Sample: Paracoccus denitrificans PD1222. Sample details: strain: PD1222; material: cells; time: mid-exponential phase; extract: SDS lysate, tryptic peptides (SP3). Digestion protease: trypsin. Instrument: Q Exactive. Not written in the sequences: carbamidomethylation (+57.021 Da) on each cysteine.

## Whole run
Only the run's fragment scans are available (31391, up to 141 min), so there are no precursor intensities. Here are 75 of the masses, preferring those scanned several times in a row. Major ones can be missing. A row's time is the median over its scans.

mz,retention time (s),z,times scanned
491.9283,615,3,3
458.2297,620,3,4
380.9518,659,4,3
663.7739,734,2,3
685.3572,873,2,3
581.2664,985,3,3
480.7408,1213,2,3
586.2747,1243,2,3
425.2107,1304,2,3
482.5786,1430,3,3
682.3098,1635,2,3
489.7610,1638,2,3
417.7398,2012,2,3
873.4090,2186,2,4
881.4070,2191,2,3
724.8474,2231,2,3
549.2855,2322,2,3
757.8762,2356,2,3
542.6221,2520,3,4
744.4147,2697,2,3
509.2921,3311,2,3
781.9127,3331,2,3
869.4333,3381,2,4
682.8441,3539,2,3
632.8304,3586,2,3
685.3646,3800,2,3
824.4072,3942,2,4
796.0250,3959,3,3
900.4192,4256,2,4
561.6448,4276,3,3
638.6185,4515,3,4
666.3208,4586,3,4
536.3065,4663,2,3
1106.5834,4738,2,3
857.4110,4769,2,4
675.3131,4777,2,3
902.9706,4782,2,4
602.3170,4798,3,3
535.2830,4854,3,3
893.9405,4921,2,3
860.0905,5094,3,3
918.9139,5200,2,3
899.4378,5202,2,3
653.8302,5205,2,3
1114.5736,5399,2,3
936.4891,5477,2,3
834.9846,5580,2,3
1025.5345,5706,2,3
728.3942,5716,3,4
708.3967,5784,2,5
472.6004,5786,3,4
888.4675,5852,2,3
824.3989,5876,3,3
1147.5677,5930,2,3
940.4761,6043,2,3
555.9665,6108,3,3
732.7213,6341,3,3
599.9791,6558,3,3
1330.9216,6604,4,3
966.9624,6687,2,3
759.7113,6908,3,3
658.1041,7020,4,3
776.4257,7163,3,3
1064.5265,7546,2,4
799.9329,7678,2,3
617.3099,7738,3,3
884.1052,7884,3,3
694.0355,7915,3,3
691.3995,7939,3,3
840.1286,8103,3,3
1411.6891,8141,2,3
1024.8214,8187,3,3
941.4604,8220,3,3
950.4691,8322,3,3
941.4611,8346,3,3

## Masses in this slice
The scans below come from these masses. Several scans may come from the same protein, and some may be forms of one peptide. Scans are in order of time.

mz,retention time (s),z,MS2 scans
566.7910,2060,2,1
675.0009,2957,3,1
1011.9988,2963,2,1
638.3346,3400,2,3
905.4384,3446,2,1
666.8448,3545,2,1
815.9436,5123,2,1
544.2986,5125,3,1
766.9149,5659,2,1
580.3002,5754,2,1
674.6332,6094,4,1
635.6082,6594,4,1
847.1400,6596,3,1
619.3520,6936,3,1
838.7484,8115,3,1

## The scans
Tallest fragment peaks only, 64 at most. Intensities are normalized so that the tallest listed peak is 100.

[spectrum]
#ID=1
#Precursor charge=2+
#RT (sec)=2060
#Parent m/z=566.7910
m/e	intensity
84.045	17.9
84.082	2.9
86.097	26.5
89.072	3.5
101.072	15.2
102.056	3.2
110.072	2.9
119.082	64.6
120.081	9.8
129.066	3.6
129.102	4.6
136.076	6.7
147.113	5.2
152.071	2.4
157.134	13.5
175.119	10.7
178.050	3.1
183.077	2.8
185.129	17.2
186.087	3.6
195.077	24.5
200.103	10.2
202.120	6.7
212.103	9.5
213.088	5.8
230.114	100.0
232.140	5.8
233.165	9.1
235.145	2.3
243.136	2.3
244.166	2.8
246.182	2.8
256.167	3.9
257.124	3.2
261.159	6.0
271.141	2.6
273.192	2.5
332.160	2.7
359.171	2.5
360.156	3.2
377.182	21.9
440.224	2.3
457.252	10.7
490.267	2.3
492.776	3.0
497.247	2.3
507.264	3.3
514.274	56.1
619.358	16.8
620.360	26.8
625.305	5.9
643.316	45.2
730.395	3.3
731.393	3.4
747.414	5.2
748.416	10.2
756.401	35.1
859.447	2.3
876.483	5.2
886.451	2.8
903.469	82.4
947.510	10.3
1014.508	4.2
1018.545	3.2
Annotated peaks: 230.11 [b2], 903.47 [y8], 514.27 [y5], 643.32 [y6], 756.40 [y7], 86.10 [immonium L/I], 377.18 [b3], 84.05 [immonium E-18], 101.07 [immonium Q], 457.25 [y4], 175.12 [y1], 120.08 [immonium F], 212.10 [b2-18], 233.17 [int. FL-28], 202.12 [a2], 261.16 [int. FL], 625.31 [y6-18], 232.14 [y2], 213.09 [b2-17], 1014.51 [y9-17], 186.09 [int. QG], 507.26 [y9-18(2+)], 102.06 [immonium E], 360.16 [b3-17], 886.45 [y8-17], 359.17 [b3-18], 497.25 [y5-17], 440.22 [y4-17], 490.27 [b4], 243.14 [int. LE]
Rank 1: TQFLEGPQGR (99%)
From: Palmitoyl-protein thioesterase ABHD10, mitochondrial (Pden_0956, A1B0M3)

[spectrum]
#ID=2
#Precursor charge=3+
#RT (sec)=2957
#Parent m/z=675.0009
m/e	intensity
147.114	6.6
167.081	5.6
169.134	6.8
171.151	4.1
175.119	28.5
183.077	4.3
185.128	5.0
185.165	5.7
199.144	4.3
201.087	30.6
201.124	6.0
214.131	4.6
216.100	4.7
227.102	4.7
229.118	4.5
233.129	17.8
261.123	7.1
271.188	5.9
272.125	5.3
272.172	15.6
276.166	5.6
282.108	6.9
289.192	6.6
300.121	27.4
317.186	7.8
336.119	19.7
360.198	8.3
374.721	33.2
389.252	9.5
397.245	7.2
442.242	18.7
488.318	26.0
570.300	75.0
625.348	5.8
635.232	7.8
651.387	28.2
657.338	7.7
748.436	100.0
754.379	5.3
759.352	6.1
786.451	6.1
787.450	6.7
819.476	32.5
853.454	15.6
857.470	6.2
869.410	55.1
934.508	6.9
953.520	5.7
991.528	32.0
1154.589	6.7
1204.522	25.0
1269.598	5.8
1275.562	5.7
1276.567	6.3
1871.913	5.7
Annotated peaks: 748.44 [y6], 570.30 [b5], 869.41 [b8], 374.72 [y6(2+)], 819.48 [y7], 991.53 [y9], 175.12 [y1], 651.39 [y5], 300.12 [int. PSD], 488.32 [y4], 1204.52 [b11], 336.12 [int. DYG], 442.24 [b4], 233.13 [int. PY-28], 389.25 [y3], 317.19 [y5-18(2+)], 635.23 [int. PSDYGD], 261.12 [int. PY], 934.51 [y8], 282.11 [int. PSD-18], 1154.59 [y10], 1276.57 [b12 iso1], 759.35 [b14-18(2+)], 201.12 [int. VE-28], 1269.60 [y11], 1275.56 [b12], 276.17 [y2], 754.38 [b7], 214.13 [b2], 229.12 [int. VE]
Rank 1: GRVEQPSDYGDAPYVITR (99%)
From: Palmitoyl-protein thioesterase ABHD10, mitochondrial (Pden_0956, A1B0M3)

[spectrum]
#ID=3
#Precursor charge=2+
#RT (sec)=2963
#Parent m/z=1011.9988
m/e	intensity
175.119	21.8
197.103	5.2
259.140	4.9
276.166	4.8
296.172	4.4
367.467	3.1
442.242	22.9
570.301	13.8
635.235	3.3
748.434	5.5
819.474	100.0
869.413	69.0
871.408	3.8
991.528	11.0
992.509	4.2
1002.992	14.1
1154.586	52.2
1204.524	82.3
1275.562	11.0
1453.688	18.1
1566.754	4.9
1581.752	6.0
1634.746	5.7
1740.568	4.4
The same neutral mass as scan 2, at another charge and at about the same time. The peaks in common include scan 2's b11, b12, y1, y2, y6, y7, y9 and y10.
Annotated peaks: 819.47 [y7], 1204.52 [b11], 869.41 [b8], 1154.59 [y10], 442.24 [b4], 175.12 [y1], 1453.69 [y13], 1002.99 [parent-18(2+)], 570.30 [b5], 991.53 [y9], 1275.56 [b12], 1581.75 [y14], 1634.75 [b15], 748.43 [y6], 197.10 [b2-17], 259.14 [y2-17], 276.17 [y2], 296.17 [b3-17], 635.24 [int. PSDYGD]
Rank 1: GRVEQPSDYGDAPYVITR (99%)
From: Palmitoyl-protein thioesterase ABHD10, mitochondrial (Pden_0956, A1B0M3)

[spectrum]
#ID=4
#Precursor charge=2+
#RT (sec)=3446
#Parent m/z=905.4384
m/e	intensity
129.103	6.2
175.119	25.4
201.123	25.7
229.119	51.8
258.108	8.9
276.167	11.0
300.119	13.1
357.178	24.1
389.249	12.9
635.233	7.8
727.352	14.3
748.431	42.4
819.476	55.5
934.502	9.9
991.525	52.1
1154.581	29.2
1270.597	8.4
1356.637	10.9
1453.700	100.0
Against scan 2, the neutral mass is about 213.12 Da lighter. The peaks in common include that scan's y1, y2, y3, y6, y7, y8, y9 and y10. Shifted by that mass: scan 2's b4 to 229.12 (b2 here), b5 to 357.18 (b3 here).
Annotated peaks: 1453.70 [y13], 819.48 [y7], 991.53 [y9], 229.12 [b2], 748.43 [y6], 1154.58 [y10], 201.12 [a2], 175.12 [y1], 357.18 [b3], 727.35 [y13(2+)], 300.12 [int. PSD], 389.25 [y3], 276.17 [y2], 1356.64 [y12], 934.50 [y8], 258.11 [int. EQ], 635.23 [int. PSDYGD]
Rank 1: VEQPSDYGDAPYVITR (99%)
From: Palmitoyl-protein thioesterase ABHD10, mitochondrial (Pden_0956, A1B0M3)

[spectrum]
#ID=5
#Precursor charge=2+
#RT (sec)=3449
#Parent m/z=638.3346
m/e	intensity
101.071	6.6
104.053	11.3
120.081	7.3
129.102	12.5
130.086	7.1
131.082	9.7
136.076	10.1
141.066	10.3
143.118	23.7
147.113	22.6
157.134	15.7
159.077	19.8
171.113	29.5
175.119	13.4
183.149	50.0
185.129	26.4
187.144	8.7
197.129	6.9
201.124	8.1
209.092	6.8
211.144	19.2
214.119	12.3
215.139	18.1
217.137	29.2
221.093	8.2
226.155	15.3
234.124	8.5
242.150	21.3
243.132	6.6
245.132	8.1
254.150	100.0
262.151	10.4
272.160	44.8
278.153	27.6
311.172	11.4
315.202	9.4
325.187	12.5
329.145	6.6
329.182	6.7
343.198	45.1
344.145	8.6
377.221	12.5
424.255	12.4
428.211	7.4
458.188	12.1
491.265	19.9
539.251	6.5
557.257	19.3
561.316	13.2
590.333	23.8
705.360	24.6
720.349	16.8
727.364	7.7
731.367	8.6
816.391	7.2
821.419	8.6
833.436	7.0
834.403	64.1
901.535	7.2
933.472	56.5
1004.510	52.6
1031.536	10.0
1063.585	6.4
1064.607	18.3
Annotated peaks: 254.15 [b3-18], 834.40 [y7], 933.47 [y8], 1004.51 [y9], 343.20 [b4], 272.16 [b3], 171.11 [int. AV], 278.15 [y2], 185.13 [int. IA], 705.36 [y6], 590.33 [y5], 143.12 [int. AV-28], 147.11 [y1], 491.27 [y4], 159.08 [b2], 215.14 [int. TI], 157.13 [int. IA-28], 129.10 [y1-18], 325.19 [b4-18], 377.22 [y3], 424.26 [b5-18], 214.12 [int. VN], 458.19 [int. EDVN], 104.05 [immonium M], 141.07 [b2-18], 131.08 [a2], 315.20 [a4], 187.14 [int. TI-28], 344.15 [int. VED], 428.21 [int. DVNV], 816.39 [y7-18], 130.09 [y1-17], 197.13 [int. TI-18], 329.15 [int. DVN]
Rank 1: GTIAVEDVNVMK (99%)
From: NADH-quinone oxidoreductase subunit K (nuoK, A1B482)

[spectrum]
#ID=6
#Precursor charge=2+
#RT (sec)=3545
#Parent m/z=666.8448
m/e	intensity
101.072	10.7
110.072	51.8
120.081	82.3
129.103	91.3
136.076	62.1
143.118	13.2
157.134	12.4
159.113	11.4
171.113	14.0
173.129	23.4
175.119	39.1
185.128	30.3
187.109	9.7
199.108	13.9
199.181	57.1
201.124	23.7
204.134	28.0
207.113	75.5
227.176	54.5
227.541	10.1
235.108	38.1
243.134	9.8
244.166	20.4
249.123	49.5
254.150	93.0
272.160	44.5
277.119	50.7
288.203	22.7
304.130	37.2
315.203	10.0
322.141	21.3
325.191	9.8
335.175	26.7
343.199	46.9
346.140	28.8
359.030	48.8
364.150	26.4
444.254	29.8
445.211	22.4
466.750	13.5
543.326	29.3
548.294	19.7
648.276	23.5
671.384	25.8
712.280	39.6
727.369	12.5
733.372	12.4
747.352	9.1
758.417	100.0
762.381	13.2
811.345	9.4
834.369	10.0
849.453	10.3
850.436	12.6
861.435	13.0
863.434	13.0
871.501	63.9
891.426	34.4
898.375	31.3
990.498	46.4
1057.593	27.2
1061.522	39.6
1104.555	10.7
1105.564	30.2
Against scan 5, the neutral mass is about 57.02 Da heavier. The peaks in common include that scan's b3 and b4. Moved by the same mass: that scan's y1 to 204.13 (y2 here), y2 to 335.18 (y3 here), y4 to 548.29 (y5 here), y6 to 762.38 (y7 here), y7 to 891.43 (y8 here).
Annotated peaks: 254.15 [b3-18], 343.20 [b4], 990.50 [y9], 272.16 [b3], 1061.52 [y10], 891.43 [y8], 204.13 [y2], 335.18 [y3], 244.17 [a3], 548.29 [y5], 762.38 [y7], 315.20 [a4], 325.19 [b4-18], 187.11 [y2-17]
Rank 1: GTIAVEDVNVMKG (99%)
From: NADH-quinone oxidoreductase subunit K (nuoK, A1B482)
Likely co-fragmented peptide: FESVISQVPTAR (2+), giving 175.12 [y1], 277.12 [b2], 364.15 [b3], 444.25 [y4], 543.33 [y5], 671.38 [y6], 758.42 [y7], 871.50 [y8]

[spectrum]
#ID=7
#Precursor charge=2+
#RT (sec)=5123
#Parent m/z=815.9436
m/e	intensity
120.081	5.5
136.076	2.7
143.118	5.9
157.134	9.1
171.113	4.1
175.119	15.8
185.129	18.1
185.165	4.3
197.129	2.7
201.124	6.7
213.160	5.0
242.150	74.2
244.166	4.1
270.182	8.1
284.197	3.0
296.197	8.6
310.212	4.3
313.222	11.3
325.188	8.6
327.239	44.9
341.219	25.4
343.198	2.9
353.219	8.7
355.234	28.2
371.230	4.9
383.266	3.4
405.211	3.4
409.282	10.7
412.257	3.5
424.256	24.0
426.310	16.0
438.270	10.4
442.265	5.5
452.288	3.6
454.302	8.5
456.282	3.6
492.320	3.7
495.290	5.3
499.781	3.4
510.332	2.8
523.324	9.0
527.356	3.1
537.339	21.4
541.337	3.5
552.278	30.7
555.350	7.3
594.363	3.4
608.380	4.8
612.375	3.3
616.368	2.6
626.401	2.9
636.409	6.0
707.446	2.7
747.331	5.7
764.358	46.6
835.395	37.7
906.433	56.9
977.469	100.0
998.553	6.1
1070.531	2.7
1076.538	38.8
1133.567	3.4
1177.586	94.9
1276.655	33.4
Annotated peaks: 977.47 [y9], 1177.59 [y11], 242.15 [b3], 906.43 [y8], 764.36 [y6], 327.24 [a4], 1076.54 [y10], 835.40 [y7], 1276.66 [y12], 552.28 [y4], 355.23 [b4], 341.22 [int. AGLV], 537.34 [b6-18], 185.13 [b2], 426.31 [a5], 175.12 [y1], 157.13 [a2], 454.30 [b5], 270.18 [int. GLV], 555.35 [b6], 201.12 [int. VT], 636.41 [b7-18], 143.12 [int. GL-28], 747.33 [y6-17], 120.08 [immonium F], 213.16 [int. LV], 371.23 [int. GLVT], 185.17 [int. LV-28], 171.11 [int. GL], 405.21 [y3], 527.36 [a6], 343.20 [int. TVAA], 707.45 [b8-18]
Rank 1: LAGLVTVAAAPDFTER (99%)
From: Palmitoyl-protein thioesterase ABHD10, mitochondrial (Pden_0956, A1B0M3)

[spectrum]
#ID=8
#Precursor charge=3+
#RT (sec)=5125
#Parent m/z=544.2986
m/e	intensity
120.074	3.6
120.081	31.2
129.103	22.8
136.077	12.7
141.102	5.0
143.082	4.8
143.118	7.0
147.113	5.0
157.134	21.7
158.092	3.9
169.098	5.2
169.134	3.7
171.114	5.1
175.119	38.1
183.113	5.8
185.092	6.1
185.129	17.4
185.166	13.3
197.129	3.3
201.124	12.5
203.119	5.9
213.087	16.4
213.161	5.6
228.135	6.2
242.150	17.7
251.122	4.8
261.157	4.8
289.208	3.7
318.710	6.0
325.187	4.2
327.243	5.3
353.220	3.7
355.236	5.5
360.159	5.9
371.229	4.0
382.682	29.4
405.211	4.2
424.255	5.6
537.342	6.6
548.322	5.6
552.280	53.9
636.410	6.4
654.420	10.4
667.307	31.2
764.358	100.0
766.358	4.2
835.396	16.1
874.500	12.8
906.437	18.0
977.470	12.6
Same neutral mass as scan 7, in a different charge state and at about the same time. Shared peaks include that scan's b4, y1, y3, y4, y6, y7, y8 and y9.
Annotated peaks: 764.36 [y6], 552.28 [y4], 175.12 [y1], 120.08 [immonium F], 667.31 [y5], 382.68 [y6(2+)], 157.13 [a2], 906.44 [y8], 242.15 [b3], 185.13 [b2], 213.09 [int. PD], 835.40 [y7], 185.17 [int. LV-28], 977.47 [y9], 201.12 [int. VT], 654.42 [b7], 143.12 [int. GL-28], 537.34 [b6-18], 636.41 [b7-18], 185.09 [int. PD-28], 360.16 [int. PDF], 183.11 [int. VT-18], 213.16 [int. LV], 355.24 [b4], 169.10 [int. AP], 171.11 [int. GL], 141.10 [int. AP-28], 143.08 [int. AA], 405.21 [y3], 371.23 [int. GLVT], 158.09 [y1-17]
Rank 1: LAGLVTVAAAPDFTER (99%)
From: Palmitoyl-protein thioesterase ABHD10, mitochondrial (Pden_0956, A1B0M3)

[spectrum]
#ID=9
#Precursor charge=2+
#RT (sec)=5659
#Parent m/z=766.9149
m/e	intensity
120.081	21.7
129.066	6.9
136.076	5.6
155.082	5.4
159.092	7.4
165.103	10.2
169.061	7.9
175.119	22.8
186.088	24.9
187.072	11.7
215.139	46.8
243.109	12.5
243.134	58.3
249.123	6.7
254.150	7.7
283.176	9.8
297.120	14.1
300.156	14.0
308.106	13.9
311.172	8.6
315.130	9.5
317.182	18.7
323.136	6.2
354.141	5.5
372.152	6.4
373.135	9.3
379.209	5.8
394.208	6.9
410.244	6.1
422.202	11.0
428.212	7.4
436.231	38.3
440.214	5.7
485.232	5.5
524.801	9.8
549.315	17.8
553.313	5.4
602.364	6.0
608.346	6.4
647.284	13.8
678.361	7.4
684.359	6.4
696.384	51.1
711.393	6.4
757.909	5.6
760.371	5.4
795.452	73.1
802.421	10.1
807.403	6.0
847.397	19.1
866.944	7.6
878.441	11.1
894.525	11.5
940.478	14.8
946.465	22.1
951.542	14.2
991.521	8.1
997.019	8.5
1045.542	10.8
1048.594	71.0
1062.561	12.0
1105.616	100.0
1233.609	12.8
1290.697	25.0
Annotated peaks: 1105.62 [y11], 795.45 [y7], 1048.59 [y10], 243.13 [b2], 696.38 [y6], 215.14 [a2], 436.23 [y4], 1290.70 [y13], 186.09 [int. GQ], 175.12 [y1], 120.08 [immonium F], 549.32 [y5], 951.54 [y9], 297.12 [int. EGQ-18], 300.16 [b3], 243.11 [int. GQG], 894.53 [y8], 524.80 [y10(2+)], 315.13 [int. EGQ], 311.17 [int. GPGV], 254.15 [int. PGV], 428.21 [b4], 372.15 [int. EGQG], 379.21 [y3], 757.91 [parent-18(2+)], 485.23 [b5], 553.31 [y11(2+)], 155.08 [int. GP]
Rank 1: IEGQGPGVVFLGGFR (99%)
From: Palmitoyl-protein thioesterase ABHD10, mitochondrial (Pden_0956, A1B0M3)
Likely co-fragmented peptide: DAADVAIAEGFAVER (2+), giving 187.07 [b2], 373.14 [b4], 678.36 [y6], 807.40 [y7], 878.44 [y8], 991.52 [y9], 1062.56 [y10]

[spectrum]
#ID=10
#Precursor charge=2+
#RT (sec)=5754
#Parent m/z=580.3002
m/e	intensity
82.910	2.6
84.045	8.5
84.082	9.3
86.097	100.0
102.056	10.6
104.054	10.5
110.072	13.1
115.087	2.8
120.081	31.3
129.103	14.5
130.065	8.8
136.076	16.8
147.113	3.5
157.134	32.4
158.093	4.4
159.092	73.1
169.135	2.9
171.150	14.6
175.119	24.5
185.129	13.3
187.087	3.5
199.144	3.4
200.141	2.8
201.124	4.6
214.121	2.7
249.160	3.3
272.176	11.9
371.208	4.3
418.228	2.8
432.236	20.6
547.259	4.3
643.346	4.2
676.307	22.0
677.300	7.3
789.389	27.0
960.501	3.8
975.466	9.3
Annotated peaks: 86.10 [immonium L/I], 159.09 [immonium W], 157.13 [a2], 789.39 [y6], 175.12 [y1], 676.31 [y5], 432.24 [y3], 185.13 [b2], 102.06 [immonium E], 975.47 [y7], 84.05 [immonium E-18], 158.09 [y1-17], 371.21 [b3], 547.26 [y4]
Rank 1: ALWLEDWAR (99%)
From: Palmitoyl-protein thioesterase ABHD10, mitochondrial (Pden_0956, A1B0M3)

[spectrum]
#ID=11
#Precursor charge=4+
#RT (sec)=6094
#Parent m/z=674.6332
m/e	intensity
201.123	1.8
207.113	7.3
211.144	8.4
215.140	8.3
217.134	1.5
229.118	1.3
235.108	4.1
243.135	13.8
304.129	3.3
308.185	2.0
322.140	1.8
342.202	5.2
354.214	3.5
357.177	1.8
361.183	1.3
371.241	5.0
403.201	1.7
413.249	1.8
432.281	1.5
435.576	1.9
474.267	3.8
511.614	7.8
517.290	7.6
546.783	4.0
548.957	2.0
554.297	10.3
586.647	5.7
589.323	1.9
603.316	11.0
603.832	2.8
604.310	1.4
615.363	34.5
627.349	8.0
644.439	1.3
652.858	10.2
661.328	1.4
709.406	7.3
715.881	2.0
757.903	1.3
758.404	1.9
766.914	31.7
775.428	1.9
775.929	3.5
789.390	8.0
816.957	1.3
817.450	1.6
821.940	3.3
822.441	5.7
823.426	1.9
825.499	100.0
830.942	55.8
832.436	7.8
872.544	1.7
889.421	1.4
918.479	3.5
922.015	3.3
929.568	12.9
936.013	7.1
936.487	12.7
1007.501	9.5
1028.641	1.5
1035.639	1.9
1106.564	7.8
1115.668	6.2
Annotated peaks: 825.50 [y7], 830.94 [b14(2+)], 615.36 [y5], 766.91 [b13(2+)], 554.30 [b14(3+)], 652.86 [b11(2+)], 211.14 [int. PL], 627.35 [b5], 511.61 [b13(3+)], 709.41 [b12(2+)], 936.01 [b16(2+)], 822.44 [b14-18(2+) iso1], 586.65 [b15(3+)], 371.24 [y3], 546.78 [b9(2+)], 354.21 [y3-17], 821.94 [b14-18(2+)], 308.19 [y5(2+)], 758.40 [b13-17(2+)], 1035.64 [y9], 435.58 [b11(3+)], 357.18 [int. LDQ], 413.25 [y7(2+)], 201.12 [int. LD-28], 757.90 [b13-18(2+)], 229.12 [int. LD]
Rank 1: RLIEDGRDHLVLDQPLPLPFPVR (99%)
From: Palmitoyl-protein thioesterase ABHD10, mitochondrial (Pden_0956, A1B0M3)
Likely co-fragmented peptide: LEVAFWELGRE (2+), giving 243.14 [b2], 342.20 [b3], 361.18 [y3], 474.27 [y4], 789.39 [y6], 1007.50 [y8], 1106.56 [y9]

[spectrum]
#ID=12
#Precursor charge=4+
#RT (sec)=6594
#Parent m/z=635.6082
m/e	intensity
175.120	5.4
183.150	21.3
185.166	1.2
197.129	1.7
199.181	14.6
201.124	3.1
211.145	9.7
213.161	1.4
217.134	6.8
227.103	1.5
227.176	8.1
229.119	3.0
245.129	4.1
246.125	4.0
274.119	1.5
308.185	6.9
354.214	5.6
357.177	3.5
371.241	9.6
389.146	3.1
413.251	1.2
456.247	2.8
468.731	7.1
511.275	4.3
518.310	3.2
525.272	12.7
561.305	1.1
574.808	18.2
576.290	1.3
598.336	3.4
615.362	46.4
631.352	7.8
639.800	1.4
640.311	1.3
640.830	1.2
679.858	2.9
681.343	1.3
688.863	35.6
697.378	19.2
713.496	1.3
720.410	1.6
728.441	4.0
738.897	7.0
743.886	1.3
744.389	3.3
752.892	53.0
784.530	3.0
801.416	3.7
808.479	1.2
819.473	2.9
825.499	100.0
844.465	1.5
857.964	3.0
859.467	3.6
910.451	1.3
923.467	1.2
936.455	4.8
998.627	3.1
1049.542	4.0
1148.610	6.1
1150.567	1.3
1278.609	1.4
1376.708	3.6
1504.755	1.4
Against scan 11, this peptide measures about 156.10 Da lighter. The peaks in common include scan 11's y3, y5, y5(2+), y7 and y7(2+). Moved by the same mass, divided by the ion's charge: that scan's b9(2+) to 468.73 (b8(2+) here), b11(2+) to 574.81 (b10(2+) here), b12(2+) to 631.35 (b11(2+) here), b13(2+) to 688.86 (b12(2+) here), b14(2+) to 752.89 (b13(2+) here).
Annotated peaks: 825.50 [y7], 752.89 [b13(2+)], 615.36 [y5], 688.86 [b12(2+)], 183.15 [int. PL-28], 574.81 [b10(2+)], 199.18 [a2], 525.27 [b9(2+)], 211.15 [int. PL], 371.24 [y3], 227.18 [b2], 631.35 [b11(2+)], 468.73 [b8(2+)], 308.19 [y5(2+)], 217.13 [int. PF-28], 1148.61 [b10], 354.21 [y3-17], 175.12 [y1], 936.46 [b8], 245.13 [int. PF], 1049.54 [b9], 728.44 [y6], 801.42 [b14(2+)], 1376.71 [b12], 357.18 [int. LDQ], 598.34 [y5-17], 518.31 [y4], 201.12 [int. LD-28], 229.12 [int. LD], 857.96 [b15(2+)], 679.86 [b12-18(2+)], 456.25 [int. VLDQ], 197.13 [int. PV], 213.16 [int. LV], 743.89 [b13-18(2+)], 808.48 [y7-17], 413.25 [y7(2+)], 185.17 [int. LV-28]
Rank 1: LIEDGRDHLVLDQPLPLPFPVR (99%)
From: Palmitoyl-protein thioesterase ABHD10, mitochondrial (Pden_0956, A1B0M3)

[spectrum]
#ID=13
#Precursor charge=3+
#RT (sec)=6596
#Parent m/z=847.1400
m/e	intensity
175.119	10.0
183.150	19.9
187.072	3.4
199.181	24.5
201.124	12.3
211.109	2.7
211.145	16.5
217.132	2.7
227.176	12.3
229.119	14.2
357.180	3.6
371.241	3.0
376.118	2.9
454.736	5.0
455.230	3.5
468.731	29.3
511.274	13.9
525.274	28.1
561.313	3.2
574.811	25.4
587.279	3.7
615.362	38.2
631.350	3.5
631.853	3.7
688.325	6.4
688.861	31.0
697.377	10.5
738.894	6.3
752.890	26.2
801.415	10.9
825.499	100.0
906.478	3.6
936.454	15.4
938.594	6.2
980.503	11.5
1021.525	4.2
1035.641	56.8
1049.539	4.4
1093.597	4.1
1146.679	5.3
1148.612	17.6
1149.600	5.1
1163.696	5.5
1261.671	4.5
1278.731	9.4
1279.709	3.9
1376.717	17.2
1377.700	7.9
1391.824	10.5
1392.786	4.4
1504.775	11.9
The same neutral mass as scan 12, at another charge and at about the same time. Shared peaks include that scan's b12, b12(2+), b13(2+), b14(2+), y1, y3, y5 and y7.
Annotated peaks: 825.50 [y7], 1035.64 [y9], 615.36 [y5], 688.86 [b12(2+)], 468.73 [b8(2+)], 525.27 [b9(2+)], 752.89 [b13(2+)], 574.81 [b10(2+)], 199.18 [a2], 183.15 [int. PL-28], 1148.61 [b10], 1376.72 [b12], 211.15 [int. PL], 936.45 [b8], 229.12 [int. LD], 201.12 [int. LD-28], 227.18 [b2], 1504.78 [b13], 801.42 [b14(2+)], 1391.82 [y12], 175.12 [y1], 1278.73 [y11], 938.59 [y8], 1163.70 [y10], 1146.68 [y10-17], 1049.54 [b9], 631.85 [b11(2+) iso1], 357.18 [int. LDQ], 906.48 [b16(2+)], 631.35 [b11(2+)], 371.24 [y3]
Rank 1: LIEDGRDHLVLDQPLPLPFPVR (99%)
From: Palmitoyl-protein thioesterase ABHD10, mitochondrial (Pden_0956, A1B0M3)

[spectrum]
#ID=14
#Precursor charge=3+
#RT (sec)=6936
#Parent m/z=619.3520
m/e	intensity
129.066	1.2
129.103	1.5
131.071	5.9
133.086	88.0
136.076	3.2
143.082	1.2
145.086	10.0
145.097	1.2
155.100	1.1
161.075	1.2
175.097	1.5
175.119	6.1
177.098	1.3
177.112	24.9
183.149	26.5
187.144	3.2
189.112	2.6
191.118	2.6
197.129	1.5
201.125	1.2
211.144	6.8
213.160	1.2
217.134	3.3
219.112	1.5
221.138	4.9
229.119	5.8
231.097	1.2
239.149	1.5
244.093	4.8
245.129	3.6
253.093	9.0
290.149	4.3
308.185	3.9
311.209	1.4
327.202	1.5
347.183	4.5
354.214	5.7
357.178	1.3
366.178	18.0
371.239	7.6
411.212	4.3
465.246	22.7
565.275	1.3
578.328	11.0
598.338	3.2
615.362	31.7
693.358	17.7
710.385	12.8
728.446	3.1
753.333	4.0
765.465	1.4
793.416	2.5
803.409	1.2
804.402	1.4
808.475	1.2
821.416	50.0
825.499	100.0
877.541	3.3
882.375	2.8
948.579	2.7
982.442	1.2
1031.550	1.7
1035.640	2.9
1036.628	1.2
Against scan 13, this peptide measures about 683.36 Da lighter. Shared peaks include scan 13's y1, y3, y5, y7 and y9. Moved by the same mass, divided by the ion's charge: that scan's b8 to 253.09 (b2 here), b9 to 366.18 (b3 here), b10 to 465.25 (b4 here), b12 to 693.36 (b6 here), b12(2+) to 347.18 (b6(2+) here).
Annotated peaks: 825.50 [y7], 821.42 [b7], 615.36 [y5], 183.15 [int. PL-28], 465.25 [b4], 366.18 [b3], 693.36 [b6], 578.33 [b5], 253.09 [b2], 371.24 [y3], 211.14 [int. PL], 175.12 [y1], 229.12 [int. LD], 354.21 [y3-17], 244.09 [int. DQ], 347.18 [b6(2+)], 411.21 [b7(2+)], 308.19 [y5(2+)], 245.13 [int. PF], 217.13 [int. PF-28], 598.34 [y5-17], 728.45 [y6], 1035.64 [y9], 793.42 [a7], 1031.55 [b9], 197.13 [int. PV], 357.18 [int. LDQ], 808.48 [y7-17], 201.13 [int. LD-28], 213.16 [int. LV], 803.41 [b7-18]
Rank 1: DHLVLDQPLPLPFPVR (99%)
From: Palmitoyl-protein thioesterase ABHD10, mitochondrial (Pden_0956, A1B0M3)

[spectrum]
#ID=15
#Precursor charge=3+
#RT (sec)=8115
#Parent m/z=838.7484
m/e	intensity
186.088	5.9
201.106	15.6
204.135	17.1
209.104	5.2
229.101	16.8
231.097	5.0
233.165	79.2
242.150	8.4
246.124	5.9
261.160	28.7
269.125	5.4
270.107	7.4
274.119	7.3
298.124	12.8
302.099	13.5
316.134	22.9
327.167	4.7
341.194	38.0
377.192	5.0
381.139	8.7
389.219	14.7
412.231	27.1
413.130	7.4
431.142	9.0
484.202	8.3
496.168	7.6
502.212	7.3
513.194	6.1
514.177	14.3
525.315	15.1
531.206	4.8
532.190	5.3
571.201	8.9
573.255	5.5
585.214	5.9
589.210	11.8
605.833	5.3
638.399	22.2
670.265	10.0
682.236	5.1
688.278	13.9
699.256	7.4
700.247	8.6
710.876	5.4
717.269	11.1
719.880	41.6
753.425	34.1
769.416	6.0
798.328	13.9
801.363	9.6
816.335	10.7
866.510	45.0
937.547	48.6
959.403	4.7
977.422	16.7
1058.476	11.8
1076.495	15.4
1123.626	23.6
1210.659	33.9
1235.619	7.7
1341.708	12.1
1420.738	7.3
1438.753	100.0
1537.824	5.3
Annotated peaks: 1438.75 [y13], 233.17 [a2], 937.55 [y9], 866.51 [y8], 719.88 [y13(2+)], 341.19 [y3], 753.43 [y7], 1210.66 [y11], 261.16 [b2], 412.23 [y4], 1123.63 [y10], 316.13 [int. PMS], 638.40 [y6], 204.14 [y2], 229.10 [int. PM], 977.42 [b9], 201.11 [int. PM-28], 1076.50 [b10], 525.32 [y5], 389.22 [b3], 302.10 [int. DAD], 298.12 [int. PMS-18], 1341.71 [y12], 1058.48 [b10-18], 431.14 [int. EDAD], 242.15 [int. LQ], 274.12 [int. SW], 1420.74 [y13-18], 502.21 [int. PMSW], 769.42 [y14(2+)], 186.09 [int. QG], 246.12 [int. SW-28], 710.88 [y13-18(2+)], 605.83 [y11(2+)], 1537.82 [y14], 209.10 [int. AH], 231.10 [int. TE], 959.40 [b9-18]
Rank 1: FLQGTEDADVPMSWALDLLAHGK (99%)
From: Palmitoyl-protein thioesterase ABHD10, mitochondrial (Pden_0956, A1B0M3)

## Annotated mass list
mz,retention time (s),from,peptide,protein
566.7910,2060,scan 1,TQFLEGPQGR,"Palmitoyl-protein thioesterase ABHD10, mitochondrial (A1B0M3)"
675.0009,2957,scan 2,GRVEQPSDYGDAPYVITR,"Palmitoyl-protein thioesterase ABHD10, mitochondrial (A1B0M3)"
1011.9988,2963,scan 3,GRVEQPSDYGDAPYVITR,"Palmitoyl-protein thioesterase ABHD10, mitochondrial (A1B0M3)"
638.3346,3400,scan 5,GTIAVEDVNVMK,nuoK
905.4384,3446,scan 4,VEQPSDYGDAPYVITR,"Palmitoyl-protein thioesterase ABHD10, mitochondrial (A1B0M3)"
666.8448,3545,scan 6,GTIAVEDVNVMKG,nuoK
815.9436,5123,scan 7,LAGLVTVAAAPDFTER,"Palmitoyl-protein thioesterase ABHD10, mitochondrial (A1B0M3)"
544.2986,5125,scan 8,LAGLVTVAAAPDFTER,"Palmitoyl-protein thioesterase ABHD10, mitochondrial (A1B0M3)"
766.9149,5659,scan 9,IEGQGPGVVFLGGFR,"Palmitoyl-protein thioesterase ABHD10, mitochondrial (A1B0M3)"
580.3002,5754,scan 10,ALWLEDWAR,"Palmitoyl-protein thioesterase ABHD10, mitochondrial (A1B0M3)"
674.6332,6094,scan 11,RLIEDGRDHLVLDQPLPLPFPVR,"Palmitoyl-protein thioesterase ABHD10, mitochondrial (A1B0M3)"
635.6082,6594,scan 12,LIEDGRDHLVLDQPLPLPFPVR,"Palmitoyl-protein thioesterase ABHD10, mitochondrial (A1B0M3)"
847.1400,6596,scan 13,LIEDGRDHLVLDQPLPLPFPVR,"Palmitoyl-protein thioesterase ABHD10, mitochondrial (A1B0M3)"
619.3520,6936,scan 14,DHLVLDQPLPLPFPVR,"Palmitoyl-protein thioesterase ABHD10, mitochondrial (A1B0M3)"
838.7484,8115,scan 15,FLQGTEDADVPMSWALDLLAHGK,"Palmitoyl-protein thioesterase ABHD10, mitochondrial (A1B0M3)"

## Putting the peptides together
- Scans 1, 2, 3, 4, 7, 8, 9, 10, 11, 12, 13, 14 and 15: 10 peptides of Palmitoyl-protein thioesterase ABHD10, mitochondrial (Pden_0956, A1B0M3). These scans cover residues 2-11, 18-32, 40-48, 116-131 and 149-212 of its 249 residues.
- Scans 5 and 6: 2 peptides of NADH-quinone oxidoreductase subunit K (nuoK, A1B482). These scans cover residues 89-101 of its 101 residues.